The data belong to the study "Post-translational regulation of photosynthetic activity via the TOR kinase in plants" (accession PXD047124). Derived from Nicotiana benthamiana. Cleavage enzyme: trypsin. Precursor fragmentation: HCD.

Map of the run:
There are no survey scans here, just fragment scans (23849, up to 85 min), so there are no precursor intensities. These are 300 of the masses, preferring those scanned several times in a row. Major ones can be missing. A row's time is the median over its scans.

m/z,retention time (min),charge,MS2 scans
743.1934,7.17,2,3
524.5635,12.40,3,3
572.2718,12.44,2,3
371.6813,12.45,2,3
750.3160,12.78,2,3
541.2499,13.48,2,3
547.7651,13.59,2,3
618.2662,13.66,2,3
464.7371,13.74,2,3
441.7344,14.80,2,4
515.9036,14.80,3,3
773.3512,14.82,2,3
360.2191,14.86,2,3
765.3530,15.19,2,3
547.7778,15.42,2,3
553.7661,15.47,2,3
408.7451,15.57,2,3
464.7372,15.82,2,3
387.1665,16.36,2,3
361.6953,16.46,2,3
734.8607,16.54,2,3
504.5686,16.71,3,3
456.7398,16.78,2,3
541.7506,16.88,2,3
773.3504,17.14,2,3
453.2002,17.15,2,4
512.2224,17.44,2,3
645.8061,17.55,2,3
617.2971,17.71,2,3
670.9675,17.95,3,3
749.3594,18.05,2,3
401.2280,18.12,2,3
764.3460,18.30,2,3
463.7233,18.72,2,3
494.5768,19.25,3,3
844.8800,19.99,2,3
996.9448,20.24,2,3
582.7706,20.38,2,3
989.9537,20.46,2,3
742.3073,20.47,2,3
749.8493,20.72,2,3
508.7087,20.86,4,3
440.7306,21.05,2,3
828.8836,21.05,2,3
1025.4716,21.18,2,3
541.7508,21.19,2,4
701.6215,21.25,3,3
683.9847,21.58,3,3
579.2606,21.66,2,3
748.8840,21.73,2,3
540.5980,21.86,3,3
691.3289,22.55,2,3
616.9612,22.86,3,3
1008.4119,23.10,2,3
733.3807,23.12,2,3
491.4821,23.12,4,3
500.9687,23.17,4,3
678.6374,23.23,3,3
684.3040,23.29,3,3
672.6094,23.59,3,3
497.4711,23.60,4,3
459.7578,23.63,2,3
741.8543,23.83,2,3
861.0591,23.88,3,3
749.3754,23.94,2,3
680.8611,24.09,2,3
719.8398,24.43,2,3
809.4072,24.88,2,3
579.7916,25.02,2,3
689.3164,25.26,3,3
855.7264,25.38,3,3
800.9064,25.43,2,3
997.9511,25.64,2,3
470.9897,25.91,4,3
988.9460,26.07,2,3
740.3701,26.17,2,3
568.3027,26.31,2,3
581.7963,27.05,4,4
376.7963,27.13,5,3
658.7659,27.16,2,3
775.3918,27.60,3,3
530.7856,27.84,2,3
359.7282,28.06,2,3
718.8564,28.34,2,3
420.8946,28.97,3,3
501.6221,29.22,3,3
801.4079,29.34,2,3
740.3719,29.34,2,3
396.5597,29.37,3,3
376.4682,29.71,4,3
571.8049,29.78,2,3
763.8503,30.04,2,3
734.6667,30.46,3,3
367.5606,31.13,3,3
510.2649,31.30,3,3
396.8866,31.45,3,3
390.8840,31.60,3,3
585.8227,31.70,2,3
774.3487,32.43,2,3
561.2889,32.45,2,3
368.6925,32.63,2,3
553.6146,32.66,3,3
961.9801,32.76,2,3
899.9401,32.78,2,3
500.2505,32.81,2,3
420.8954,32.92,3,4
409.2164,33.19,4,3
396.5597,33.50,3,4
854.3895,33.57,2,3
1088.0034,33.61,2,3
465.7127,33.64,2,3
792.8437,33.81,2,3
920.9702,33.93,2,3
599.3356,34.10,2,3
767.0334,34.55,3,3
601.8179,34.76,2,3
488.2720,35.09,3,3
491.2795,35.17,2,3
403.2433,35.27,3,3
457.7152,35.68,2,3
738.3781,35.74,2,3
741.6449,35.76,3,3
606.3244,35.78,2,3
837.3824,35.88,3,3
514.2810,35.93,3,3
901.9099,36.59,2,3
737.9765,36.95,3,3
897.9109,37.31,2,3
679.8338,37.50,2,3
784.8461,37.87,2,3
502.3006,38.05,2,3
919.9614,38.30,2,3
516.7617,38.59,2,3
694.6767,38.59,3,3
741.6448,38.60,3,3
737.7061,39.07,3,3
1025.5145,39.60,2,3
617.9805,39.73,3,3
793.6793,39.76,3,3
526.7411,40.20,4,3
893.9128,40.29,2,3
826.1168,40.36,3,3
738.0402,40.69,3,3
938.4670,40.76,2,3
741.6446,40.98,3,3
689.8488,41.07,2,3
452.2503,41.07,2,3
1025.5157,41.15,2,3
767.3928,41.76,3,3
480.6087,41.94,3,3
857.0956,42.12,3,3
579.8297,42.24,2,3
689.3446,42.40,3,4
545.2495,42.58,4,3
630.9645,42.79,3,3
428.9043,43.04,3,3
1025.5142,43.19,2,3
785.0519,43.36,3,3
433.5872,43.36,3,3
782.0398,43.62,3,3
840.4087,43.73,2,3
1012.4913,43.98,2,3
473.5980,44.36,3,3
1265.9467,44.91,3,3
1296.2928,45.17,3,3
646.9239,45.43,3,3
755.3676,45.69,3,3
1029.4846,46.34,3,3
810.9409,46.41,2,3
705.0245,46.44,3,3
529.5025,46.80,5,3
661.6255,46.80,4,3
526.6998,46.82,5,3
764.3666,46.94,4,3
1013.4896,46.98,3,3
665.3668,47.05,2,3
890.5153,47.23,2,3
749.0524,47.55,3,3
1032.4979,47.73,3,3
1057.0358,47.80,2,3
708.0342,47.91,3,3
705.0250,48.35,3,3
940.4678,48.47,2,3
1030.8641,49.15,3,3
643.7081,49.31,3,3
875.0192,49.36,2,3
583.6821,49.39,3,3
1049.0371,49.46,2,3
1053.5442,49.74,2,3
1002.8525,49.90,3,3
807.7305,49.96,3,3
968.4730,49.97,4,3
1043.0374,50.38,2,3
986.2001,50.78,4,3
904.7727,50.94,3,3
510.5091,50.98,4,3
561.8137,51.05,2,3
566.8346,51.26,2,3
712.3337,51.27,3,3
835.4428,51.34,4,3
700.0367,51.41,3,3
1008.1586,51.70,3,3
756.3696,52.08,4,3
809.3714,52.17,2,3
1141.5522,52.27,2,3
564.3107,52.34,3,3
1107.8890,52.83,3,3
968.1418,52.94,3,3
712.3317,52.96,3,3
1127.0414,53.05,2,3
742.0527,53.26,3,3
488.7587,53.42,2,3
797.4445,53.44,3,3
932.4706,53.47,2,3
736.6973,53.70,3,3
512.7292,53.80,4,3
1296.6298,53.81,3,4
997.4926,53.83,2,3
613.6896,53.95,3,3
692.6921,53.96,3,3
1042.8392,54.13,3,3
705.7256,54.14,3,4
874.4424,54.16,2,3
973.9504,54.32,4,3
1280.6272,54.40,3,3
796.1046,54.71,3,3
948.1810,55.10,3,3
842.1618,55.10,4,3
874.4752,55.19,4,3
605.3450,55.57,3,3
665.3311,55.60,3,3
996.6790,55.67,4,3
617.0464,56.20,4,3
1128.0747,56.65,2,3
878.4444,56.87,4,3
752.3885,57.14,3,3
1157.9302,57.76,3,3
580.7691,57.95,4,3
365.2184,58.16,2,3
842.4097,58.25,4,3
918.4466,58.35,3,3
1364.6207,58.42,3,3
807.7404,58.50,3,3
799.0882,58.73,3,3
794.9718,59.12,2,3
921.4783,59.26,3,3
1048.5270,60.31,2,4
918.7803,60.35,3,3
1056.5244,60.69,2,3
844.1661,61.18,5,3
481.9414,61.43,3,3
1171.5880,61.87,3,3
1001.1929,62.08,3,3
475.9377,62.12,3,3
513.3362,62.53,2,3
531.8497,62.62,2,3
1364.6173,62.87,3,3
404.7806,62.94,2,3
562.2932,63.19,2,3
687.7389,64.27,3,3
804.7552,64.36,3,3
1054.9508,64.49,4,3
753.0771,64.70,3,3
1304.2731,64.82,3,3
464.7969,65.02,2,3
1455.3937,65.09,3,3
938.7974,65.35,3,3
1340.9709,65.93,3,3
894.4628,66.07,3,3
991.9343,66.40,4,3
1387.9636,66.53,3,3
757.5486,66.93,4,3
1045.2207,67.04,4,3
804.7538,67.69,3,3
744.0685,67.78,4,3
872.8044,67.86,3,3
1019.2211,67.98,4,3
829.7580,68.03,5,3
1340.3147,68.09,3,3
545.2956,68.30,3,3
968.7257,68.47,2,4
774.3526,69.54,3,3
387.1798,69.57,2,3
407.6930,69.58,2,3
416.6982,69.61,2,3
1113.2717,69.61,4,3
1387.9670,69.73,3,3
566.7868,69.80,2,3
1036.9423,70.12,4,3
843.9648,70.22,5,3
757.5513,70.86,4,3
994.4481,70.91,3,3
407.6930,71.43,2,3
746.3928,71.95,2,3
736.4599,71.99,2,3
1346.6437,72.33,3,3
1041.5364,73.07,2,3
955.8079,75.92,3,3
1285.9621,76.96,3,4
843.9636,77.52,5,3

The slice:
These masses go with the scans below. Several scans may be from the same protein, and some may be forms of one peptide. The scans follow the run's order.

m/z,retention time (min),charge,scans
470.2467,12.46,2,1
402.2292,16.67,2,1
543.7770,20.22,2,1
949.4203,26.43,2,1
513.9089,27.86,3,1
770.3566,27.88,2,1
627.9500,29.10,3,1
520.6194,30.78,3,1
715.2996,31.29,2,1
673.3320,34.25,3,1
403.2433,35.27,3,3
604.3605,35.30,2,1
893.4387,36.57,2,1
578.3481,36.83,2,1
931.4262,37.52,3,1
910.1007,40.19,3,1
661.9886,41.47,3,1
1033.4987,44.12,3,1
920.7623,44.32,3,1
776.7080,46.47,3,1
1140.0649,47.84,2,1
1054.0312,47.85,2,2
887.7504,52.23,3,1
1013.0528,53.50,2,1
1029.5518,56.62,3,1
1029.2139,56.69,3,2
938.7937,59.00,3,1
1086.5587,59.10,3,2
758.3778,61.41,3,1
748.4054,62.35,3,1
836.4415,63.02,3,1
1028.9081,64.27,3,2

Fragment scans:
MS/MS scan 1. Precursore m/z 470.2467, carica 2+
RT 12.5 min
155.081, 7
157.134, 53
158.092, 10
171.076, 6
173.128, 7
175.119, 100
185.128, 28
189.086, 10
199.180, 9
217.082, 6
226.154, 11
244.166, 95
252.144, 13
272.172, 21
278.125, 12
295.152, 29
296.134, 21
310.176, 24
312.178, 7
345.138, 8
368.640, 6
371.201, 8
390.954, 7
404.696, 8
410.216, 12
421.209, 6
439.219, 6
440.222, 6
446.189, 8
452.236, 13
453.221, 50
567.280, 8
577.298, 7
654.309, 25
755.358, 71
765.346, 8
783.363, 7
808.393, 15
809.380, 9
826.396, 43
ID: LATSQEYK 90%
Protein: Glycine cleavage system P protein (LOC107783010, A0A1S3Z4R3, Nicotiana tabacum)
Peaks accounted for: y(6)+ at 755.358; a(2)+ at 157.134; y(7)+ at 826.396; b(2)+ at 185.128; y(5)+ at 654.309; y(2)+ at 310.176; y(7)-H2O+ at 808.393; int(TSQE) at 446.189; y(7)-H2O++ at 404.696; y(4)+ at 567.280; int(SQE) at 345.138; y(3)-H2O+ at 421.209; y(3)+ at 439.219

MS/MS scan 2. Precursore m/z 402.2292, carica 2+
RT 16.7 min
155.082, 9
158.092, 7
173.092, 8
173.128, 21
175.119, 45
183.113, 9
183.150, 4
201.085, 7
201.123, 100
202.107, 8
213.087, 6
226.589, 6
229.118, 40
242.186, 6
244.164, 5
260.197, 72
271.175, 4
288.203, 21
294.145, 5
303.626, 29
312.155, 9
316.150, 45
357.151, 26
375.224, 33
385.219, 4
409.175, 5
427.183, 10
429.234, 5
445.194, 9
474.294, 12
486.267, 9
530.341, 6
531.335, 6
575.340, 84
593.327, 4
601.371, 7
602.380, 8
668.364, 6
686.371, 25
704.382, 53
ID: VETVDLK 99%
Protein: Glycine cleavage system P protein (LOC107783010, A0A1S3Z4R3, Nicotiana tabacum)
Peaks accounted for: a(2)+ at 201.123; y(5)+ at 575.340; y(2)+ at 260.197; y(6)+ at 704.382; int(TVD) at 316.150; b(2)+ at 229.118; y(3)+ at 375.224; y(6)-H2O+ at 686.371; y(4)+ at 474.294; b(3)-H2O+ at 312.155; int(ETVD) at 445.194; y(2)-H2O+ at 242.186; b(4)+ at 429.234

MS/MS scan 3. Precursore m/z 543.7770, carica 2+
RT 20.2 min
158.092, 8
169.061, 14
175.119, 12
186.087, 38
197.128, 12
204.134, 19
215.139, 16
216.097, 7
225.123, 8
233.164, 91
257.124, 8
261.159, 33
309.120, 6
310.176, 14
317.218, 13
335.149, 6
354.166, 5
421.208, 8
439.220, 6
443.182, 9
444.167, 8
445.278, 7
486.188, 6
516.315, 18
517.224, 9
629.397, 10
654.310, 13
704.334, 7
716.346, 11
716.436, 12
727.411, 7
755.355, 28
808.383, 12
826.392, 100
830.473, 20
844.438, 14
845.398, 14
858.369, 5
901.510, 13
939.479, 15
Against scan 1, this peptide measures about 147.06 Da heavier. The peaks in common include scan 1's y(2)+, y(3)+, y(5)+, y(6)+ and y(7)+.
ID: FLATSQEYK 99%
Protein: Glycine cleavage system P protein (LOC107783010, A0A1S3Z4R3, Nicotiana tabacum)
Peaks accounted for: y(7)+ at 826.392; a(2)+ at 233.164; b(2)+ at 261.159; y(6)+ at 755.355; y(8)+ at 939.479; y(2)+ at 310.176; y(5)+ at 654.310; y(7)-H2O+ at 808.383; y(3)-H2O+ at 421.208; int(SQ) at 216.097; y(3)+ at 439.220

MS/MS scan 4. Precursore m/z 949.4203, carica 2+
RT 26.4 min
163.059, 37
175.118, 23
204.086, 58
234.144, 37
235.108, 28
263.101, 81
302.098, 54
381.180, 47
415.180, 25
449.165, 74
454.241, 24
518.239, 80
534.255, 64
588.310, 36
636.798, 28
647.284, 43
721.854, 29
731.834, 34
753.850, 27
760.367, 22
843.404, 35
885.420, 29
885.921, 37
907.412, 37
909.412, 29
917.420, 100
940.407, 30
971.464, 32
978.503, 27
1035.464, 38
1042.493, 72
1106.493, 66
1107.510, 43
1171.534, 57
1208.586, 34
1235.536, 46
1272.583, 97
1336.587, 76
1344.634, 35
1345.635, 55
ID: FDEGLTEAQM(+15.99)IEHM(+15.99)SK 99%
Protein: Glycine cleavage system P protein (LOC107783010, A0A1S3Z4R3, Nicotiana tabacum)
Peaks accounted for: prec-CH4SO++ at 917.420; y(11)-CH4SO+ at 1272.583; b(2)+ at 263.101; y(4)+ at 518.239; y(11)+ at 1336.587; b(4)+ at 449.165; y(9)-CH4SO+ at 1042.493; y(9)+ at 1106.493; y(10)-CH4SO+ at 1171.534; int(DEG) at 302.098; y(3)+ at 381.180; y(10)+ at 1235.536; y(5)+ at 647.284; y(8)+ at 1035.464; y(2)+ at 234.144; y(7)+ at 907.412; y(7)-CH4SO+ at 843.404; y(8)-CH4SO+ at 971.464; prec-H2O++ at 940.407; y(13)-CH4SO++ at 721.854; a(2)+ at 235.108; y(13)++ at 753.850; int(DEGL) at 415.180; y(4)-CH4SO+ at 454.241; y(6)+ at 760.367

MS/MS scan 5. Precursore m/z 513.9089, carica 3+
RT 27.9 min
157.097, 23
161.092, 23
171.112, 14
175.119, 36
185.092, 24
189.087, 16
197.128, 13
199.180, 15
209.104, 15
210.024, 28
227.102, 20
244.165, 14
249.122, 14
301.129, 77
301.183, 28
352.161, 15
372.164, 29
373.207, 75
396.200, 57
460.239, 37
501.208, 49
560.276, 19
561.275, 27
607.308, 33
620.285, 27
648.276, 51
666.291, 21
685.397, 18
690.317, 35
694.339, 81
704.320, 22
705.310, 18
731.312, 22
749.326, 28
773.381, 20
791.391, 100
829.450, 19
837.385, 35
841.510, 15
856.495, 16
ID: YHAEFTPSFSPEK 99%
Protein: Alpha-1,4 glucan phosphorylase (LOC104227105, A0A1U7WS86, Nicotiana sylvestris)
Peaks accounted for: y(7)+ at 791.391; y(6)+ at 694.339; b(2)+ at 301.129; y(3)+ at 373.207; y(7)++ at 396.200; b(5)+ at 648.276; b(4)+ at 501.208; y(4)+ at 460.239; y(5)+ at 607.308; b(3)+ at 372.164; b(6)+ at 749.326; a(5)+ at 620.285; int(PS) at 185.092; int(PS-CO) at 157.097; b(6)-H2O+ at 731.312; int(PE) at 227.102; y(7)-H2O+ at 773.381; int(HA) at 209.104; int(FT) at 249.122

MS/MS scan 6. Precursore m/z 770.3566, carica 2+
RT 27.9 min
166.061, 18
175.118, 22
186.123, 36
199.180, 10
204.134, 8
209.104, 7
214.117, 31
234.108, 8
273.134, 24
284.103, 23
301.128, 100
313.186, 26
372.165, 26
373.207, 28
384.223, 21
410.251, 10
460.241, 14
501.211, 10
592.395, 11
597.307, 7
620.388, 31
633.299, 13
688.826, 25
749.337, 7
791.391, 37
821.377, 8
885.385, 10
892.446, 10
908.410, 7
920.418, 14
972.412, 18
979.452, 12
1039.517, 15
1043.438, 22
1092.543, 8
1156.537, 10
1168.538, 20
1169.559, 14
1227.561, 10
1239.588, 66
Same neutral mass as scan 5, at another charge and at about the same time. Shared peaks include scan 5's b(2)+, b(3)+, b(4)+, b(6)+, y(3)+, y(4)+ and y(7)+.
ID: YHAEFTPSFSPEK 99%
Protein: Alpha-1,4 glucan phosphorylase (LOC104227105, A0A1U7WS86, Nicotiana sylvestris)
Peaks accounted for: b(2)+ at 301.128; y(11)+ at 1239.588; y(7)+ at 791.391; y(3)+ at 373.207; b(3)+ at 372.165; y(12)++ at 688.826; a(2)+ at 273.134; y(10)+ at 1168.538; y(9)+ at 1039.517; y(4)+ at 460.241; b(4)+ at 501.211; y(8)+ at 892.446; b(6)+ at 749.337; int(HA) at 209.104

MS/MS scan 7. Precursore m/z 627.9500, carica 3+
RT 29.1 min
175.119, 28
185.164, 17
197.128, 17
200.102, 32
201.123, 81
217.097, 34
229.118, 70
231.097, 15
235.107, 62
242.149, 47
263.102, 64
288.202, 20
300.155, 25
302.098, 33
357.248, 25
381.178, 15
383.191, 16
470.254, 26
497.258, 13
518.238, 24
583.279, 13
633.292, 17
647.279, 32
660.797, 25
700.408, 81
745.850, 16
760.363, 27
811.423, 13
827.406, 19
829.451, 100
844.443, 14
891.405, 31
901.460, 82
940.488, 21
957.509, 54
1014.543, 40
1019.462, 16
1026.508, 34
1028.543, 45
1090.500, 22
Compared with scan 4, the neutral mass is about 16.00 Da lighter. The peaks in common include scan 4's b(2)+, y(3)+, y(4)+, y(5)+ and y(6)+. Moved by the same mass, divided by the ion's charge: that scan's y(7)+ to 891.405, y(8)+ to 1019.462, y(9)+ to 1090.500, y(13)++ to 745.850.
ID: FDEGLTEAQMIEHM(+15.99)SK 99%
Protein: Glycine cleavage system P protein (LOC107783010, A0A1S3Z4R3, Nicotiana tabacum)
Peaks accounted for: b(2)+ at 263.102; a(2)+ at 235.107; int(DEG) at 302.098; y(5)+ at 647.279; y(7)+ at 891.405; y(6)+ at 760.363; y(11)++ at 660.797; int(EGL) at 300.155; y(4)+ at 518.238; y(9)+ at 1090.500; y(7)-CH4SO+ at 827.406; y(8)+ at 1019.462; y(13)++ at 745.850; y(3)+ at 381.178; y(5)-CH4SO+ at 583.279

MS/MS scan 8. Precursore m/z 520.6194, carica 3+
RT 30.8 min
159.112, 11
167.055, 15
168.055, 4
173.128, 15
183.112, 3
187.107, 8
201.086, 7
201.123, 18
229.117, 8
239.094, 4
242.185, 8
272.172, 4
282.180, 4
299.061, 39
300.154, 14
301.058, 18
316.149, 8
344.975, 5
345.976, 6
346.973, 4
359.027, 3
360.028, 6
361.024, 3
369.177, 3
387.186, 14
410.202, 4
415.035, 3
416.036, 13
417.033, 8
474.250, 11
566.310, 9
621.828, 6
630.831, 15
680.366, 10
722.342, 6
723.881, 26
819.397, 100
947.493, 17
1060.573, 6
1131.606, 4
ID: ISVEALKPSDTFPR 99%
Protein: Glycine cleavage system P protein (LOC107783010, A0A1S3Z4R3, Nicotiana tabacum)
Peaks accounted for: y(7)+ at 819.397; y(13)++ at 723.881; b(2)+ at 201.123; y(8)+ at 947.493; a(2)+ at 173.128; y(11)++ at 630.831; int(SVEA) at 387.186; int(VEA) at 300.154; y(8)++ at 474.250; int(SV-CO) at 159.112; y(12)++ at 680.366; y(10)++ at 566.310; int(SV) at 187.107; int(LK) at 242.185; int(SVE) at 316.149; int(VE) at 229.117; int(EA) at 201.086; y(9)+ at 1060.573; y(11)-H2O++ at 621.828; y(6)+ at 722.342; y(10)+ at 1131.606; y(7)++ at 410.202; b(3)-H2O+ at 282.180; y(2)+ at 272.172; b(2)-H2O+ at 183.112

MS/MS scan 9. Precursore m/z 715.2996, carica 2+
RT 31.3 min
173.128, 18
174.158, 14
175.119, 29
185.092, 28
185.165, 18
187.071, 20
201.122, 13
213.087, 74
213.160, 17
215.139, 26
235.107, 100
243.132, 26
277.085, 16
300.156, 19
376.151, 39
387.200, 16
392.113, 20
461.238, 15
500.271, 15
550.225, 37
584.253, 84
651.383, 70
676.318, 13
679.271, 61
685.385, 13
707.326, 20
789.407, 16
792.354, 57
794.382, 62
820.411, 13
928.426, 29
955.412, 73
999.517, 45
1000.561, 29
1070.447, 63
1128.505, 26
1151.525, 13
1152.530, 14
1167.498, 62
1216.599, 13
ID: DFPDYIEC(+57.02)QDK 99%
Protein: Alpha-1,4 glucan phosphorylase (LOC104227105, A0A1U7WS86, Nicotiana sylvestris)
Peaks accounted for: a(2)+ at 235.107; y(9)++ at 584.253; int(PD) at 213.087; y(7)+ at 955.412; y(8)+ at 1070.447; y(9)+ at 1167.498; y(5)+ at 679.271; y(6)+ at 792.354; int(PDY) at 376.151; y(4)+ at 550.225; int(PD-CO) at 185.092; int(IE) at 243.132; int(IE-CO) at 215.139

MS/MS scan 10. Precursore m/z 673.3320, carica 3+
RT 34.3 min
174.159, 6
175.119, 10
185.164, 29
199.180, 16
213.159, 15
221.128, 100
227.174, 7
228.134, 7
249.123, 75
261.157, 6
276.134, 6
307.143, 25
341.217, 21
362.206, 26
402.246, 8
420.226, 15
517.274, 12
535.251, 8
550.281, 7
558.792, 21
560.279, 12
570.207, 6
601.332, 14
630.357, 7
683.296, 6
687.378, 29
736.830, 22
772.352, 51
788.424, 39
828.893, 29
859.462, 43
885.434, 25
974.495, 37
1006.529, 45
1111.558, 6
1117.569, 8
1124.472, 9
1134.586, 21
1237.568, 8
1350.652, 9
ID: TFLIASNC(+57.02)HPQTIDIC(+57.02)K 99%
Protein: Glycine cleavage system P protein (LOC107783010, A0A1S3Z4R3, Nicotiana tabacum)
Peaks accounted for: a(2)+ at 221.128; b(2)+ at 249.123; y(13)++ at 772.352; y(8)+ at 974.495; y(14)++ at 828.893; b(3)+ at 362.206; y(15)++ at 885.434; y(2)+ at 307.143; y(12)++ at 736.830; int(LI-CO) at 199.180; y(3)+ at 420.226; y(4)+ at 535.251; int(LI) at 227.174; int(FL) at 261.157; y(9)+ at 1111.558

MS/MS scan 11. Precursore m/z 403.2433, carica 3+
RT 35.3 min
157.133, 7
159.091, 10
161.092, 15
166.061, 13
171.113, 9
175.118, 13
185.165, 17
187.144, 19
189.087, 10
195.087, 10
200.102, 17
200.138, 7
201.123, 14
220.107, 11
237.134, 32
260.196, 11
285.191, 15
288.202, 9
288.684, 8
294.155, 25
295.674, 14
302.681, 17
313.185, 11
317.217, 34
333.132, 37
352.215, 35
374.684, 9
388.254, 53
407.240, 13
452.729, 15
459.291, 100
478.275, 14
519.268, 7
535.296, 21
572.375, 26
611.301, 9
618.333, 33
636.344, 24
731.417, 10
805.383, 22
ID: VHGLAGTLAAGLK 99%
Protein: Glycine cleavage system P protein (LOC107783010, A0A1S3Z4R3, Nicotiana tabacum)
Peaks accounted for: y(5)+ at 459.291; y(4)+ at 388.254; y(3)+ at 317.217; b(7)-H2O+ at 618.333; b(2)+ at 237.134; y(6)+ at 572.375; b(3)+ at 294.155; b(7)+ at 636.344; b(6)+ at 535.296; int(AAG) at 200.102; b(5)+ at 478.275; b(4)+ at 407.240; y(2)+ at 260.196; int(LAAG) at 313.185; int(HG) at 195.087; b(8)-H2O+ at 731.417; int(GL) at 171.113

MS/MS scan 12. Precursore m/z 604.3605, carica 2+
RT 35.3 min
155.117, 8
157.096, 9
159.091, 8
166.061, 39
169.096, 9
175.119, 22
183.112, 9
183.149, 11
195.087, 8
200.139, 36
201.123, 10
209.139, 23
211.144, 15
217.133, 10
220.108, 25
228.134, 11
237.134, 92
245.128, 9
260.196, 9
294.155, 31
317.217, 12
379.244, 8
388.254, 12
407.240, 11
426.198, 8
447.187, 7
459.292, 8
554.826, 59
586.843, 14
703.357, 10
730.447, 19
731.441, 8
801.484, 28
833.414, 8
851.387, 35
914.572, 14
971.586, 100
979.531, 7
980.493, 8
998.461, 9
Same neutral mass as scan 11, at another charge and at about the same time. Shared peaks include that scan's b(2)+, b(3)+, b(4)+, y(2)+, y(3)+, y(4)+ and y(5)+.
ID: VHGLAGTLAAGLK 99%
Protein: Glycine cleavage system P protein (LOC107783010, A0A1S3Z4R3, Nicotiana tabacum)
Peaks accounted for: y(11)+ at 971.586; b(2)+ at 237.134; y(12)++ at 554.826; b(3)+ at 294.155; y(9)+ at 801.484; a(2)+ at 209.139; y(8)+ at 730.447; y(10)+ at 914.572; y(4)+ at 388.254; y(3)+ at 317.217; b(4)+ at 407.240; y(2)+ at 260.196; a(4)+ at 379.244; y(5)+ at 459.292; int(HG) at 195.087

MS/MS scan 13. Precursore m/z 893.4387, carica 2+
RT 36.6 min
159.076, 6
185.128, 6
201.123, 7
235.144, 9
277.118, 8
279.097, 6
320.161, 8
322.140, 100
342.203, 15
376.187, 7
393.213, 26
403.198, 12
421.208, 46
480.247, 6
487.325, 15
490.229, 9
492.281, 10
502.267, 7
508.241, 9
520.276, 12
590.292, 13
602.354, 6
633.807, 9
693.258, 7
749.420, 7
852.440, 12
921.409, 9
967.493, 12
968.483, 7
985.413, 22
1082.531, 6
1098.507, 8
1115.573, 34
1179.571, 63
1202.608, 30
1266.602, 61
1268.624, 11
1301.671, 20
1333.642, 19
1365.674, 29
ID: TGYVVSPDAM(+15.99)FDVQIK 99%
Protein: Alpha-1,4 glucan phosphorylase (LOC104227105, A0A1U7WS86, Nicotiana sylvestris)
Peaks accounted for: b(3)+ at 322.140; y(10)+ at 1179.571; y(11)+ at 1266.602; b(4)+ at 421.208; y(10)-CH4SO+ at 1115.573; y(11)-CH4SO+ at 1202.608; y(12)+ at 1365.674; a(4)+ at 393.213; y(12)-CH4SO+ at 1301.671; y(4)+ at 487.325; y(10)++ at 590.292; b(4)-H2O+ at 403.198; y(8)+ at 967.493; b(5)+ at 520.276; a(5)+ at 492.281; y(11)++ at 633.807; int(FDVQ) at 490.229; int(GYV) at 320.161; y(6)+ at 749.420; b(5)-H2O+ at 502.267; int(PDAM(+15.99)FD) at 693.258; y(5)+ at 602.354; b(2)+ at 159.076; y(9)+ at 1082.531

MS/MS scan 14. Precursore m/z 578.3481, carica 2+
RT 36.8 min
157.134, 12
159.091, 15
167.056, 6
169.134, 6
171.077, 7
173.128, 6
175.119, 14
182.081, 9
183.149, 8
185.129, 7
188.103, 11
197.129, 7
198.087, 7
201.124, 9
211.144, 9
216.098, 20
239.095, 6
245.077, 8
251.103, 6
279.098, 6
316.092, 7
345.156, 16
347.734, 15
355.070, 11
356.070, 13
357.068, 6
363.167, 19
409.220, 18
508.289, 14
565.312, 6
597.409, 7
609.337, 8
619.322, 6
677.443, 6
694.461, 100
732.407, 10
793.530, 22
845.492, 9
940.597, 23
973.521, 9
ID: NTFVPPVILR 99%
Protein: Glycine cleavage system P protein (LOC107783010, A0A1S3Z4R3, Nicotiana tabacum)
Peaks accounted for: y(6)+ at 694.461; y(8)+ at 940.597; y(7)+ at 793.530; b(2)+ at 216.098; b(3)+ at 363.167; b(3)-H2O+ at 345.156; y(6)++ at 347.734; y(1)+ at 175.119; a(2)+ at 188.103; int(VP) at 197.129; y(5)+ at 597.409; b(2)-H2O+ at 198.087; int(VP-CO) at 169.134

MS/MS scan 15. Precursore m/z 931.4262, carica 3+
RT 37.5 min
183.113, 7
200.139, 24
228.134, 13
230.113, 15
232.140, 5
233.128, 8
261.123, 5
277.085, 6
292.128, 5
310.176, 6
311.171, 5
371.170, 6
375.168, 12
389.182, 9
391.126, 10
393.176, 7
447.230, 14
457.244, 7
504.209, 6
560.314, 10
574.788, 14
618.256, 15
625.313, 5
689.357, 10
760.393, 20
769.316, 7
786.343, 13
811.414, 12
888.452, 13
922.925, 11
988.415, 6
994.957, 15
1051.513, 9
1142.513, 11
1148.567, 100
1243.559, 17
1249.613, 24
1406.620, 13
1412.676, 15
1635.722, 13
ID: NIMENPAW(+31.99)YTQYTPYQAEISQGR 50%; or NIM(+31.99)ENPAWYTQYTPYQAEISQGR 35%
Same sequence; the site is what is uncertain.
Protein: Glycine cleavage system P protein (LOC107783010, A0A1S3Z4R3, Nicotiana tabacum)
Fragments explained for the leading candidate: y(10)+ at 1148.567; a(2)+ at 200.139; y(11)+ at 1249.613; y(7)+ at 760.393; int(TQ) at 230.113; y(12)+ at 1412.676; y(10)++ at 574.788; y(4)+ at 447.230; y(8)+ at 888.452; b(2)+ at 228.134; int(YTQ-H2O) at 375.168; y(6)+ at 689.357; y(5)+ at 560.314; y(9)+ at 1051.513; int(PYQ) at 389.182; int(PY-CO) at 233.128; int(YTQ) at 393.176; b(8)+ at 988.415; y(2)+ at 232.140; int(PY) at 261.123; y(11)++ at 625.313; int(QY) at 292.128

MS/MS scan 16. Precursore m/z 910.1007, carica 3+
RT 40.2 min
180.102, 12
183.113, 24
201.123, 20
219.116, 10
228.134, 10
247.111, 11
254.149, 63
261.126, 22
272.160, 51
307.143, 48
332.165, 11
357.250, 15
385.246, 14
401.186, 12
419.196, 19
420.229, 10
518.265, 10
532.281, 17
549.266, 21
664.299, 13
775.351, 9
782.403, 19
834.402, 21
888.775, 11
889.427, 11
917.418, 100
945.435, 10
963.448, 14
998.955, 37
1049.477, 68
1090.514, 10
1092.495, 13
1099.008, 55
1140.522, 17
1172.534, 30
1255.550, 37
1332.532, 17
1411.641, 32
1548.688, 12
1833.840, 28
ID: LAALM(+31.99)VTYPSTHGVYEEGIDEIC(+57.02)K 80%; or LAAM(+31.99)LVTYPSTHGVYEEGIDEIC(+57.02)K 5%
These differ by one swap of neighbours.
Protein: Glycine cleavage system P protein (LOC107783010, A0A1S3Z4R3, Nicotiana tabacum), if the peptide is right
Fragments explained for the leading candidate: y(16)++ at 917.418; y(18)++ at 1049.477; y(19)++ at 1099.008; y(2)+ at 307.143; y(10)+ at 1255.550; y(17)++ at 998.955; y(12)+ at 1411.641; y(16)+ at 1833.840; int(VT-H2O) at 183.113; int(YP) at 261.126; y(4)+ at 549.266; y(7)+ at 834.402; int(VT) at 201.123; int(AALM(+31.99)) at 419.196; b(5)+ at 532.281; y(8)+ at 963.448; y(5)+ at 664.299; y(9)+ at 1092.495; y(13)+ at 1548.688; y(3)+ at 420.229; y(8)-H2O+ at 945.435; b(20)++ at 1090.514

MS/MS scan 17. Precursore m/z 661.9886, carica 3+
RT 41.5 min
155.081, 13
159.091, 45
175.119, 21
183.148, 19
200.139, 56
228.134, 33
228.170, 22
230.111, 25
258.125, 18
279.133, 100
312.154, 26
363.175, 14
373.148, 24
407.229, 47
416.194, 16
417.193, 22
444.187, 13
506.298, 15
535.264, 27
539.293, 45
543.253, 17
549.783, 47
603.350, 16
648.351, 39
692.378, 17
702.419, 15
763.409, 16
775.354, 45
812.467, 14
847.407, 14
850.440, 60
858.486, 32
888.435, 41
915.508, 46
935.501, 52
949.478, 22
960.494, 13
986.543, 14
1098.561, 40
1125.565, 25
ID: GAPHPPSMLM(+15.99)ADAWVKPY 99%
Protein: Glycine cleavage system P protein (LOC107783010, A0A1S3Z4R3, Nicotiana tabacum)
Peaks accounted for: y(2)+ at 279.133; y(3)+ at 407.229; b(8)+ at 775.354; W immonium at 159.091; b(9)+ at 888.435; int(DAW) at 373.148; y(8)+ at 949.478; y(5)+ at 692.378; y(6)+ at 763.409; y(4)+ at 506.298; b(4)+ at 363.175; int(ADAW) at 444.187

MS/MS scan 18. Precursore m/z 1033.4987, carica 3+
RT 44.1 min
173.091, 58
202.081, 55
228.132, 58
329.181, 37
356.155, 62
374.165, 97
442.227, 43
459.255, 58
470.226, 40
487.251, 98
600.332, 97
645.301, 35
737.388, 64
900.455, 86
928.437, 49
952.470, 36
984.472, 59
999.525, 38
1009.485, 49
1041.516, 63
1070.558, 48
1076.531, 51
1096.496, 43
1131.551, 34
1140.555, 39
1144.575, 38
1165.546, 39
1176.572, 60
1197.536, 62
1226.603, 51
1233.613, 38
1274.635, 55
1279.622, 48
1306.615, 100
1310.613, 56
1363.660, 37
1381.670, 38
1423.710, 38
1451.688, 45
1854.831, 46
ID: ATSNIC(+57.02)TAQALLANM(+15.99)AAM(+15.99)YAVYHGPEGLK 99%
Protein: Glycine cleavage system P protein (LOC107783010, A0A1S3Z4R3, Nicotiana tabacum)
Peaks accounted for: y(24)++ at 1306.615; b(5)+ at 487.251; b(4)+ at 374.165; y(6)+ at 600.332; y(8)+ at 900.455; y(7)+ at 737.388; b(4)-H2O+ at 356.155; y(18)++ at 984.472; int(NI) at 228.132; b(2)+ at 173.091; a(5)+ at 459.255; int(SN) at 202.081; y(20)++ at 1076.531; y(23)++ at 1226.603; y(10)+ at 1070.558; y(17)+ at 1854.831; y(13)+ at 1451.688; y(8)-NH3++ at 442.227; b(5)-NH3+ at 470.226; y(21)++ at 1140.555; y(11)+ at 1233.613; y(9)+ at 999.525; y(18)-CH4SO++ at 952.470; b(11)+ at 1131.551

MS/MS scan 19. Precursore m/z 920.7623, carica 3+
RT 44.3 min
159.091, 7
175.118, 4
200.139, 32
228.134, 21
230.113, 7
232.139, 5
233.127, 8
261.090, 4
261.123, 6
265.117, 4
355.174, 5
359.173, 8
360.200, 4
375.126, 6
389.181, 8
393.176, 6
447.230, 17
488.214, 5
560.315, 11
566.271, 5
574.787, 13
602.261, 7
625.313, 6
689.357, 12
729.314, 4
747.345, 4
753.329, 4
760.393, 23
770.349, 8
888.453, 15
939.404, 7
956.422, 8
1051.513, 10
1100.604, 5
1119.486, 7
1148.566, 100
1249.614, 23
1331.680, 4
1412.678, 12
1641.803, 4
ID: NIMENPAWYTQYTPYQAEISQGR 99%
Protein: Glycine cleavage system P protein (LOC107783010, A0A1S3Z4R3, Nicotiana tabacum)
Peaks accounted for: y(10)+ at 1148.566; a(2)+ at 200.139; y(7)+ at 760.393; y(11)+ at 1249.614; b(2)+ at 228.134; y(4)+ at 447.230; y(8)+ at 888.453; y(10)++ at 574.787; y(12)+ at 1412.678; y(6)+ at 689.357; y(5)+ at 560.315; y(9)+ at 1051.513; int(PY-CO) at 233.127; b(8)+ at 956.422; int(PYQ) at 389.181; b(3)+ at 359.173; b(7)+ at 770.349; int(TQ) at 230.113; b(9)+ at 1119.486; b(5)+ at 602.261; W immonium at 159.091; b(8)-NH3+ at 939.404; int(YTQ) at 393.176; y(11)++ at 625.313; int(PY) at 261.123; b(4)+ at 488.214; y(2)+ at 232.139; int(PAW) at 355.174; y(10)-NH3++ at 566.271; int(YT) at 265.117; int(PAWYTQ) at 747.345; b(7)-NH3+ at 753.329; int(ME) at 261.090; y(3)+ at 360.200; y(1)+ at 175.118

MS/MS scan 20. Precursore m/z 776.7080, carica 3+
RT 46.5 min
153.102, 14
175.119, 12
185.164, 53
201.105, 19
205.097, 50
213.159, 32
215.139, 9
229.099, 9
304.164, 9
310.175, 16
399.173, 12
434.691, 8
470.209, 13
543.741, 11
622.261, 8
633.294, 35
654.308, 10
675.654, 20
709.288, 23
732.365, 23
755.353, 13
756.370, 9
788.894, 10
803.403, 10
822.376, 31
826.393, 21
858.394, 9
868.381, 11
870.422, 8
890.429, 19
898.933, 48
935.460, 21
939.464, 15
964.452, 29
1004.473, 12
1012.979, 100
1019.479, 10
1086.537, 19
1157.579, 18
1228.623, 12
Against scan 3, the neutral mass is about 1241.56 Da heavier. Recurring here: scan 3's y(2)+, y(5)+, y(6)+ and y(7)+.
ID: FGVPMGYGGPHAAFLATSQEYK 99%
Protein: Glycine cleavage system P protein (LOC107783010, A0A1S3Z4R3, Nicotiana tabacum)
Peaks accounted for: y(19)++ at 1012.979; b(2)+ at 205.097; y(17)++ at 898.933; y(18)++ at 964.452; y(7)+ at 826.393; y(19)+++ at 675.654; y(9)+ at 1086.537; int(PM-CO) at 201.105; y(10)+ at 1157.579; y(2)+ at 310.175; y(6)+ at 755.353; y(11)+ at 1228.623; y(19)-NH3++ at 1004.473; y(5)+ at 654.308; y(15)++ at 788.894; int(PM) at 229.099; b(3)+ at 304.164; y(16)++ at 870.422

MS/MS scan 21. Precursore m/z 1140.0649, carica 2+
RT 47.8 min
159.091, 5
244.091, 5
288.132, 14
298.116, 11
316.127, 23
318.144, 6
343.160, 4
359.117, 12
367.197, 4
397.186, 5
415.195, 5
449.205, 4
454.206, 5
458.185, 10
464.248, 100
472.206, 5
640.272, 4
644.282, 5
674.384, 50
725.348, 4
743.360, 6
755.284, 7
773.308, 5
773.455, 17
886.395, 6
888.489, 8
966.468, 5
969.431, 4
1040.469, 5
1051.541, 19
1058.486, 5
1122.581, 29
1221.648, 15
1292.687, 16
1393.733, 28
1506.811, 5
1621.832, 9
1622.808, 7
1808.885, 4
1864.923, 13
ID: EWVGGEDITAVAYDVPIPGYK 99%
Protein: Alpha-1,4 glucan phosphorylase (LOC104227105, A0A1U7WS86, Nicotiana sylvestris)
Peaks accounted for: y(4)+ at 464.248; y(6)+ at 674.384; y(10)+ at 1122.581; y(13)+ at 1393.733; b(2)+ at 316.127; y(9)+ at 1051.541; y(7)+ at 773.455; y(12)+ at 1292.687; y(11)+ at 1221.648; a(2)+ at 288.132; y(18)+ at 1864.923; int(GGED) at 359.117; b(2)-H2O+ at 298.116; y(15)+ at 1621.832; y(8)+ at 888.489; b(8)+ at 886.395; int(PGY) at 318.144; b(3)-H2O+ at 397.186; y(14)+ at 1506.811; b(4)-H2O+ at 454.206; W immonium at 159.091; int(GGE) at 244.091; b(3)+ at 415.195; b(10)+ at 1058.486; b(10)-H2O+ at 1040.469; b(7)+ at 773.308; int(VGGE) at 343.160; y(3)+ at 367.197; b(6)-H2O+ at 640.272; b(9)-H2O+ at 969.431; int(VAYD) at 449.205

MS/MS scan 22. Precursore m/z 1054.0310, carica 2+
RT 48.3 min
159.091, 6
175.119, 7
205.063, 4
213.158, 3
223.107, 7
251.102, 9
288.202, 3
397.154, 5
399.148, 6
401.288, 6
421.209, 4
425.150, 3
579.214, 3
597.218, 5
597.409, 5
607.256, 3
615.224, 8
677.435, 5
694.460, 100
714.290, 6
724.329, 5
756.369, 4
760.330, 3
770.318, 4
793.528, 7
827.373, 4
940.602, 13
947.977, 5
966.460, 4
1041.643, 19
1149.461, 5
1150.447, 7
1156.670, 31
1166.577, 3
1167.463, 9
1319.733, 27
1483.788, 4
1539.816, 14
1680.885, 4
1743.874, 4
Relative to scan 14, the neutral mass is about 951.37 Da heavier. Recurring here: scan 14's y(1)+, y(5)+, y(6)+, y(7)+ and y(8)+. Moved by the same mass: that scan's b(2)+ to 1167.463 (b(10)+ here).
ID: SYIGM(+15.99)GYYN(+0.98)TFVPPVILR 99%
Protein: Glycine cleavage system P protein (LOC107783010, A0A1S3Z4R3, Nicotiana tabacum)
Peaks accounted for: y(6)+ at 694.460; y(10)+ at 1156.670; y(11)+ at 1319.733; y(9)+ at 1041.643; y(13)+ at 1539.816; y(8)+ at 940.602; b(2)+ at 251.102; b(10)+ at 1167.463; a(2)+ at 223.107; y(7)+ at 793.528; y(1)+ at 175.119; b(10)-NH3+ at 1150.447; y(3)+ at 401.288; y(6)-NH3+ at 677.435; b(10)-H2O+ at 1149.461; y(5)+ at 597.409; b(7)-CH4SO+ at 724.329; int(GM(+15.99)) at 205.063; b(7)-H2O+ at 770.318; b(4)+ at 421.209; y(15)+ at 1743.874; b(6)-H2O+ at 607.256; y(2)+ at 288.202; int(VI) at 213.158; int(GM(+15.99)GY) at 425.150

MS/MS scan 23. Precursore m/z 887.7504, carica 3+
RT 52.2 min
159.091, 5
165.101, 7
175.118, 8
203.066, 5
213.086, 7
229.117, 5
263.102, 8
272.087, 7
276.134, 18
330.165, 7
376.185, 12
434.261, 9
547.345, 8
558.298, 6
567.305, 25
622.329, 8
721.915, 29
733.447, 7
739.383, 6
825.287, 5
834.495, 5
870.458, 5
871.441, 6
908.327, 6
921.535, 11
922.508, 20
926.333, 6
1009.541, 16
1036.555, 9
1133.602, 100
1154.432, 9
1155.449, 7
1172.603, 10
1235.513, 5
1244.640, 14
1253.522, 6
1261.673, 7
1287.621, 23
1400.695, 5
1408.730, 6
ID: DSSSDEGFTLDVFQPDSTSVLSSIK 99%
Protein: Alpha-1,4 glucan phosphorylase (LOC104227105, A0A1U7WS86, Nicotiana sylvestris)
Peaks accounted for: y(11)+ at 1133.602; y(11)++ at 567.305; int(FQ) at 276.134; y(12)-NH3+ at 1244.640; y(9)+ at 921.535; b(11)+ at 1154.432; y(4)+ at 434.261; y(10)+ at 1036.555; y(5)+ at 547.345; y(12)-H2O++ at 622.329; int(TLD) at 330.165; int(PD) at 213.086; y(12)+ at 1261.673; b(3)-H2O+ at 272.087; y(7)+ at 733.447; y(13)+ at 1408.730; b(12)+ at 1253.522; y(11)-H2O++ at 558.298; b(9)+ at 926.333; b(9)-H2O+ at 908.327; b(12)-H2O+ at 1235.513; b(8)+ at 825.287; int(LD) at 229.117; b(2)+ at 203.066; y(8)+ at 834.495

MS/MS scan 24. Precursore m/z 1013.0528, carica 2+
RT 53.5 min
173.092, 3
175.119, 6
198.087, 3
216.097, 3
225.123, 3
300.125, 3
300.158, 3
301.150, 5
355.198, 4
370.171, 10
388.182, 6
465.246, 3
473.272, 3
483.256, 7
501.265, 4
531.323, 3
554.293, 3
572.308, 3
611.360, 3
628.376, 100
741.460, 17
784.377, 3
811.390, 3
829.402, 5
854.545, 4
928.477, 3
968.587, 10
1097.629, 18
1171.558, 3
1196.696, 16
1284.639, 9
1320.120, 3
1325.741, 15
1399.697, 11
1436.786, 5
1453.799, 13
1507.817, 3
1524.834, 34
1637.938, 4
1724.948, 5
ID: TAQSIAQEVENLIPSGLVR 99%
Protein: Glycine cleavage system P protein (LOC107783010, A0A1S3Z4R3, Nicotiana tabacum)
Peaks accounted for: y(6)+ at 628.376; y(14)+ at 1524.834; y(10)+ at 1097.629; y(7)+ at 741.460; y(11)+ at 1196.696; y(12)+ at 1325.741; y(13)+ at 1453.799; y(9)+ at 968.587; b(4)-H2O+ at 370.171; b(12)+ at 1284.639; b(5)-H2O+ at 483.256; b(4)+ at 388.182; y(1)+ at 175.119; b(8)+ at 829.402; y(16)+ at 1724.948; b(3)+ at 301.150; b(5)+ at 501.265; y(8)+ at 854.545; int(IPSG) at 355.198; b(6)-H2O+ at 554.293; b(6)+ at 572.308; int(QS-H2O) at 198.087; b(2)+ at 173.092; b(11)+ at 1171.558; int(QS) at 216.097; y(14)-NH3+ at 1507.817; b(9)+ at 928.477; a(5)+ at 473.272; y(5)+ at 531.323; b(8)-H2O+ at 811.390

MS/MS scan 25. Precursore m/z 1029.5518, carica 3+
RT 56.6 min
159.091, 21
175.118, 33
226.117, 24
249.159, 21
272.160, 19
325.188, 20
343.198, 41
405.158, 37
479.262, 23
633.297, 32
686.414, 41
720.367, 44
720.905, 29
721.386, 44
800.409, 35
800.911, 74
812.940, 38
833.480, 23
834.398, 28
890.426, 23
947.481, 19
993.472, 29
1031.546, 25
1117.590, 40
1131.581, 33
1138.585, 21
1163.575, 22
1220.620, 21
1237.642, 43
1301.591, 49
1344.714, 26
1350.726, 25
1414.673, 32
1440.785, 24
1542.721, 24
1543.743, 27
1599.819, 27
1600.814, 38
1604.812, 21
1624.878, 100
ID: unknown

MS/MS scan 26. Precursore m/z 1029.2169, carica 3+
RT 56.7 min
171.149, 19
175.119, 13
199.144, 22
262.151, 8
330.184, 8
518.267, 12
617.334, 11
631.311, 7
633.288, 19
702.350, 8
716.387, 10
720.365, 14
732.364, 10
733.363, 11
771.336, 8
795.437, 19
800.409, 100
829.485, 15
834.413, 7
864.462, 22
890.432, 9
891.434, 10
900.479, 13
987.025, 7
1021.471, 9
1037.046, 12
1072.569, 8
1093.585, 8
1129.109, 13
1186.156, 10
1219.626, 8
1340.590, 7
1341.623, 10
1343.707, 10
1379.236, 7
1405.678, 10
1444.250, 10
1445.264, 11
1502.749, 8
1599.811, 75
ID: VVMASDLLALTMLKPPGEFGADIVVGSAQR 90%
Protein: Glycine cleavage system P protein (LOC107783010, A0A1S3Z4R3, Nicotiana tabacum)
Peaks accounted for: y(16)++ at 800.409; y(16)+ at 1599.811; b(2)+ at 199.144; y(17)++ at 864.462; a(2)+ at 171.149; y(8)+ at 829.485; b(9)+ at 900.479; y(1)+ at 175.119; y(22)++ at 1129.109; y(5)+ at 518.267; y(20)++ at 1037.046; y(6)+ at 617.334; y(28)++ at 1444.250; y(11)+ at 1072.569; b(3)+ at 330.184; y(21)++ at 1093.585; y(12)+ at 1219.626; y(15)+ at 1502.749

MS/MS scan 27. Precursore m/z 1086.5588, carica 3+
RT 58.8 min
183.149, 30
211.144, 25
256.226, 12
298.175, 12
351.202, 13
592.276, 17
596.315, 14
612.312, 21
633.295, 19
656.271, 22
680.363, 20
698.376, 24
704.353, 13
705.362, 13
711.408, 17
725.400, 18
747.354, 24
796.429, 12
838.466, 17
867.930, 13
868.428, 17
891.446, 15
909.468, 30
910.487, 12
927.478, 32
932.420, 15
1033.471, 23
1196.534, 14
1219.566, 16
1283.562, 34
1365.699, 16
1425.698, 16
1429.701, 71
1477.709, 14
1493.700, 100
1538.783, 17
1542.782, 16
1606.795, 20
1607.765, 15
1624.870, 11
ID: SEPLGTISAAPWGSALILPISYTYIAM(+15.99)M(+15.99)GSK 90%
Protein: Glycine cleavage system P protein (LOC107783010, A0A1S3Z4R3, Nicotiana tabacum)
Peaks accounted for: y(13)+ at 1493.700; y(13)-CH4SO+ at 1429.701; y(11)+ at 1283.562; b(10)+ at 927.478; int(PL-CO) at 183.149; b(10)-H2O+ at 909.468; int(PL) at 211.144; b(7)+ at 698.376; y(13)++ at 747.354; y(9)+ at 1033.471; y(6)+ at 656.271; int(PWGSAL) at 612.312; b(7)-H2O+ at 680.363; y(14)+ at 1606.795; b(16)+ at 1538.783; y(6)-CH4SO+ at 592.276; y(8)-CH4SO+ at 868.428; y(14)-CH4SO+ at 1542.782; y(11)-CH4SO+ at 1219.566; b(15)+ at 1425.698; y(8)+ at 932.420; y(10)+ at 1196.534; y(7)-CH4SO+ at 705.362; int(PIS) at 298.175

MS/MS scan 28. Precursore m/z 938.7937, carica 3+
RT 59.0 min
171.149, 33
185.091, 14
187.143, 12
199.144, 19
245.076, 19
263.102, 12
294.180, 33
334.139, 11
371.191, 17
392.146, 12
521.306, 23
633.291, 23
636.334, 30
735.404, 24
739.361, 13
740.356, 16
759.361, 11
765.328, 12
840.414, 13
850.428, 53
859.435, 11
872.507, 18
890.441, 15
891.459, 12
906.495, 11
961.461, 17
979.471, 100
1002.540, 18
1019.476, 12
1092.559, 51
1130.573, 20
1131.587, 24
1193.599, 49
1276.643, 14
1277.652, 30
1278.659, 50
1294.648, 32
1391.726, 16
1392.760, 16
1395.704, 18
ID: VVDS(+27.99)NTITVAFDETTTLEDVDNLFK 30%; or VVDSNT(+27.99)ITVAFDETTTLEDVDNLFK 5%
Same sequence; the site is what is uncertain.
Protein: Glycine cleavage system P protein (LOC107783010, A0A1S3Z4R3, Nicotiana tabacum), if the peptide is right
Fragments explained for the leading candidate: y(8)+ at 979.471; y(7)+ at 850.428; y(9)+ at 1092.559; y(10)+ at 1193.599; y(2)+ at 294.180; a(2)+ at 171.149; y(11)+ at 1294.648; y(5)+ at 636.334; y(6)+ at 735.404; y(4)+ at 521.306; int(DE) at 245.076; b(2)+ at 199.144; y(12)+ at 1395.704; y(8)-H2O+ at 961.461; y(11)-H2O+ at 1276.643; b(7)-H2O+ at 739.361; b(8)-H2O+ at 840.414; int(FD) at 263.102; int(FDE) at 392.146; int(AFD) at 334.139

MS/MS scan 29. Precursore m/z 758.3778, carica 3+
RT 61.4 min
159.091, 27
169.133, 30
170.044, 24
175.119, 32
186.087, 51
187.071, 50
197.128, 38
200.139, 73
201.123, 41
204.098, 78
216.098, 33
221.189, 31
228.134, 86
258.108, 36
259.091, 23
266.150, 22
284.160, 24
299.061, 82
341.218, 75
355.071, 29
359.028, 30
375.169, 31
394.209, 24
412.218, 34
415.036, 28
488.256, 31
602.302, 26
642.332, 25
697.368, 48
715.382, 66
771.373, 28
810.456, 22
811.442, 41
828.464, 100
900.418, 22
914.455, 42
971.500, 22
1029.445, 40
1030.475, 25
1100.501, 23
ID: NLIC(+57.02)TLLPVSQMVEEEAAANA 90%
Protein: Glycine cleavage system P protein (LOC107783010, A0A1S3Z4R3, Nicotiana tabacum)
Peaks accounted for: b(7)+ at 828.464; b(2)+ at 228.134; y(2)+ at 204.098; b(3)+ at 341.218; a(2)+ at 200.139; b(6)+ at 715.382; y(2)-H2O+ at 186.087; y(2)-NH3+ at 187.071; b(6)-H2O+ at 697.368; b(7)-NH3+ at 811.442; int(PV) at 197.128; y(3)-NH3+ at 258.108; int(PVSQ) at 412.218; int(SQ) at 216.098; int(LIC(+57.02)T) at 488.256; int(IC(+57.02)T) at 375.169; int(PV-CO) at 169.133; b(5)+ at 602.302; int(PVSQMV) at 642.332; int(PVS) at 284.160; int(EE) at 259.091; b(7)-H2O+ at 810.456; int(PVS-H2O) at 266.150

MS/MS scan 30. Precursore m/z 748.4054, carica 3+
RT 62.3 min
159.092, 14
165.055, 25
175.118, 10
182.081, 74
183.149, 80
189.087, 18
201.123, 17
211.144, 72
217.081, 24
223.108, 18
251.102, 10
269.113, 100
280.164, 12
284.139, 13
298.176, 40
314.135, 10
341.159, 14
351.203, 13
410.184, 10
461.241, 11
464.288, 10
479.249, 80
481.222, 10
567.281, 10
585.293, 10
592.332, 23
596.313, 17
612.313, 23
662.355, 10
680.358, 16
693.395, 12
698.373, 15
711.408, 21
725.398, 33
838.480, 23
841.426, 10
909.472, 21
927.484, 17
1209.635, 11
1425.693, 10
Against scan 27, this peptide measures about 1014.46 Da lighter. The peaks in common include that scan's b(7)+, b(10)+ and b(15)+. Shifted by that mass: scan 27's y(13)+ to 479.249 (y(4)+ here), y(14)+ to 592.332 (y(5)+ here).
ID: SEPLGTISAAPWGSALILPISY 90%
Protein: Glycine cleavage system P protein (LOC107783010, A0A1S3Z4R3, Nicotiana tabacum)
Peaks accounted for: y(2)+ at 269.113; y(4)+ at 479.249; int(PL-CO) at 183.149; y(1)+ at 182.081; int(PL) at 211.144; int(PIS) at 298.176; b(2)+ at 217.081; int(PWGSAL) at 612.313; y(5)+ at 592.332; b(10)-H2O+ at 909.472; a(2)+ at 189.087; int(IS) at 201.123; b(10)+ at 927.484; b(7)-H2O+ at 680.358; b(7)+ at 698.373; int(PWG) at 341.159; W immonium at 159.092; int(PW) at 284.139; int(PIS-H2O) at 280.164; y(4)-H2O+ at 461.241; b(6)-H2O+ at 567.281; b(6)+ at 585.293; y(2)-H2O+ at 251.102; b(3)+ at 314.135; b(15)+ at 1425.693

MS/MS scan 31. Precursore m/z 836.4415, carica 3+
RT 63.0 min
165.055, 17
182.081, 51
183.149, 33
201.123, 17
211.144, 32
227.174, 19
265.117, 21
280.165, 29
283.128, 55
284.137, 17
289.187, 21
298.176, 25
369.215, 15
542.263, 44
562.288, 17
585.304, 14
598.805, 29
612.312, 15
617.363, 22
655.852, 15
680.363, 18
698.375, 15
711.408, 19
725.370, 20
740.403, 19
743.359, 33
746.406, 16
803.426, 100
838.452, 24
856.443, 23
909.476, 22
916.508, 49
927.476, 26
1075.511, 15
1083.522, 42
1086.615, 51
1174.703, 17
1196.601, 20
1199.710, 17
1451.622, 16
Relative to scan 30, this peptide measures about 264.11 Da heavier. Shared peaks include that scan's b(7)+, b(10)+ and y(1)+. Shifted by that mass: that scan's y(4)+ to 743.359 (y(6)+ here).
ID: SEPLGTISAAPWGSALILPISYTY 90%
Protein: Glycine cleavage system P protein (LOC107783010, A0A1S3Z4R3, Nicotiana tabacum)
Peaks accounted for: y(2)+ at 283.128; y(1)+ at 182.081; y(6)+ at 743.359; int(PIS-H2O) at 280.165; b(10)+ at 927.476; int(PIS) at 298.176; b(9)+ at 856.443; y(2)-H2O+ at 265.117; b(7)-H2O+ at 680.363; int(PISYT) at 562.288; int(PWGSAL) at 612.312; b(7)+ at 698.375; int(PLGT) at 369.215

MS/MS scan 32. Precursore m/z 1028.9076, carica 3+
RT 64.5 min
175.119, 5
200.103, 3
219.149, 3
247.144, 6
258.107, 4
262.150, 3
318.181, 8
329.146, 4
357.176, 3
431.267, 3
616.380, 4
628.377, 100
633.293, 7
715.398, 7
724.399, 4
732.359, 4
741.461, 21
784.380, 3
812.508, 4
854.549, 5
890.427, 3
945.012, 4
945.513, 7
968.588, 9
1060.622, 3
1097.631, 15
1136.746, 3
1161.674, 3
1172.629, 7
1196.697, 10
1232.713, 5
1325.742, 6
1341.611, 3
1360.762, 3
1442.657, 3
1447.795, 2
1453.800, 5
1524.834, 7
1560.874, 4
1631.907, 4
Relative to scan 24, the neutral mass is about 1059.61 Da heavier. Shared peaks include scan 24's y(7)+, y(8)+, y(9)+, y(10)+, y(11)+, y(12)+, y(13)+ and y(14)+. Shifted by that mass: that scan's b(2)+ to 1232.713 (b(12)+ here), b(3)+ to 1360.762 (b(13)+ here), b(4)+ to 1447.795 (b(14)+ here), b(5)+ to 1560.874 (b(15)+ here), b(6)+ to 1631.907 (b(16)+ here).
ID: VFALGKPVTFTAQSIAQEVENLIPSGLVR 99%
Protein: Glycine cleavage system P protein (LOC107783010, A0A1S3Z4R3, Nicotiana tabacum)
Peaks accounted for: y(6)+ at 628.377; y(7)+ at 741.461; y(10)+ at 1097.631; y(11)+ at 1196.697; y(9)+ at 968.588; b(3)+ at 318.181; y(14)+ at 1524.834; b(22)++ at 1172.629; b(18)++ isotope at 945.513; b(14)-H2O++ at 715.398; y(12)+ at 1325.742; b(2)+ at 247.144; y(13)+ at 1453.800; y(8)+ at 854.549; y(1)+ at 175.119; b(12)+ at 1232.713; b(14)++ at 724.399; b(15)+ at 1560.874; b(18)++ at 945.012; b(6)+ at 616.380; int(QE) at 258.107; int(AQE) at 329.146; b(8)+ at 812.508; b(16)+ at 1631.907; int(AQ) at 200.103; b(11)+ at 1161.674; b(10)+ at 1060.622; a(2)+ at 219.149; b(13)+ at 1360.762; b(4)+ at 431.267; int(QEV) at 357.176; b(14)+ at 1447.795

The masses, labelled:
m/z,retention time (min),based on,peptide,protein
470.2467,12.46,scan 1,LATSQEYK,Glycine cleavage system P protein (A0A1S3Z4R3)
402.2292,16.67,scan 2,VETVDLK,Glycine cleavage system P protein (A0A1S3Z4R3)
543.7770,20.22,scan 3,FLATSQEYK,Glycine cleavage system P protein (A0A1S3Z4R3)
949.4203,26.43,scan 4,FDEGLTEAQM(+15.99)IEHM(+15.99)SK,Glycine cleavage system P protein (A0A1S3Z4R3)
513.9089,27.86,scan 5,YHAEFTPSFSPEK,"Alpha-1,4 glucan phosphorylase (A0A1U7WS86)"
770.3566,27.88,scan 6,YHAEFTPSFSPEK,"Alpha-1,4 glucan phosphorylase (A0A1U7WS86)"
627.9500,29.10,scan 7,FDEGLTEAQMIEHM(+15.99)SK,Glycine cleavage system P protein (A0A1S3Z4R3)
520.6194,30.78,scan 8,ISVEALKPSDTFPR,Glycine cleavage system P protein (A0A1S3Z4R3)
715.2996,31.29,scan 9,DFPDYIEC(+57.02)QDK,"Alpha-1,4 glucan phosphorylase (A0A1U7WS86)"
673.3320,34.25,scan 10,TFLIASNC(+57.02)HPQTIDIC(+57.02)K,Glycine cleavage system P protein (A0A1S3Z4R3)
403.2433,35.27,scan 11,VHGLAGTLAAGLK,Glycine cleavage system P protein (A0A1S3Z4R3)
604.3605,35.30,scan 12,VHGLAGTLAAGLK,Glycine cleavage system P protein (A0A1S3Z4R3)
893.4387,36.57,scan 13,TGYVVSPDAM(+15.99)FDVQIK,"Alpha-1,4 glucan phosphorylase (A0A1U7WS86)"
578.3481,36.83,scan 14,NTFVPPVILR,Glycine cleavage system P protein (A0A1S3Z4R3)
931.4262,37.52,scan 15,NIMENPAW(+31.99)YTQYTPYQAEISQGR (site uncertain),Glycine cleavage system P protein (A0A1S3Z4R3)
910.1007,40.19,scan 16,LAALM(+31.99)VTYPSTHGVYEEGIDEIC(+57.02)K (uncertain),"Glycine cleavage system P protein (A0A1S3Z4R3), if the peptide is right"
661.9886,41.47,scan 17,GAPHPPSMLM(+15.99)ADAWVKPY,Glycine cleavage system P protein (A0A1S3Z4R3)
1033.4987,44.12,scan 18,ATSNIC(+57.02)TAQALLANM(+15.99)AAM(+15.99)YAVYHGPEGLK,Glycine cleavage system P protein (A0A1S3Z4R3)
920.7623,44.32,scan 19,NIMENPAWYTQYTPYQAEISQGR,Glycine cleavage system P protein (A0A1S3Z4R3)
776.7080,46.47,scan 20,FGVPMGYGGPHAAFLATSQEYK,Glycine cleavage system P protein (A0A1S3Z4R3)
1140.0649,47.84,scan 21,EWVGGEDITAVAYDVPIPGYK,"Alpha-1,4 glucan phosphorylase (A0A1U7WS86)"
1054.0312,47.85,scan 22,SYIGM(+15.99)GYYN(+0.98)TFVPPVILR,Glycine cleavage system P protein (A0A1S3Z4R3)
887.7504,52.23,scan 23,DSSSDEGFTLDVFQPDSTSVLSSIK,"Alpha-1,4 glucan phosphorylase (A0A1U7WS86)"
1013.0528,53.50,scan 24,TAQSIAQEVENLIPSGLVR,Glycine cleavage system P protein (A0A1S3Z4R3)
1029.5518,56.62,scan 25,unassigned,-
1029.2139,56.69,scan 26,VVMASDLLALTMLKPPGEFGADIVVGSAQR,Glycine cleavage system P protein (A0A1S3Z4R3)
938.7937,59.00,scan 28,VVDS(+27.99)NTITVAFDETTTLEDVDNLFK (only a guess),"Glycine cleavage system P protein (A0A1S3Z4R3), if the peptide is right"
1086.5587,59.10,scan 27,SEPLGTISAAPWGSALILPISYTYIAM(+15.99)M(+15.99)GSK,Glycine cleavage system P protein (A0A1S3Z4R3)
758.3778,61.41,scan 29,NLIC(+57.02)TLLPVSQMVEEEAAANA,Glycine cleavage system P protein (A0A1S3Z4R3)
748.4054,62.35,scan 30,SEPLGTISAAPWGSALILPISY,Glycine cleavage system P protein (A0A1S3Z4R3)
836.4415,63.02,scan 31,SEPLGTISAAPWGSALILPISYTY,Glycine cleavage system P protein (A0A1S3Z4R3)
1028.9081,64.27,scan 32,VFALGKPVTFTAQSIAQEVENLIPSGLVR,Glycine cleavage system P protein (A0A1S3Z4R3)

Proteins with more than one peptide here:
- Scans 1, 2, 3, 4, 7, 8, 10, 11, 12, 14, 15, 17, 18, 19, 20, 22, 24, 26, 27, 29, 30, 31 and 32: 20 peptides of Glycine cleavage system P protein (LOC107783010, A0A1S3Z4R3, Nicotiana tabacum). These scans cover residues 75-88, 132-147, 157-197, 245-261, 271-277, 317-368, 404-432, 438-450, 514-542, 824-854, 977-994 and 1026-1046 of its 1046 residues. Scans 16 and 28 may belong here too.
- Scans 5, 6, 9, 13, 21 and 23: 5 peptides of Alpha-1,4 glucan phosphorylase (LOC104227105, A0A1U7WS86, Nicotiana sylvestris). These scans cover residues 66-103, 273-293, 697-712 and 925-935 of its 982 residues.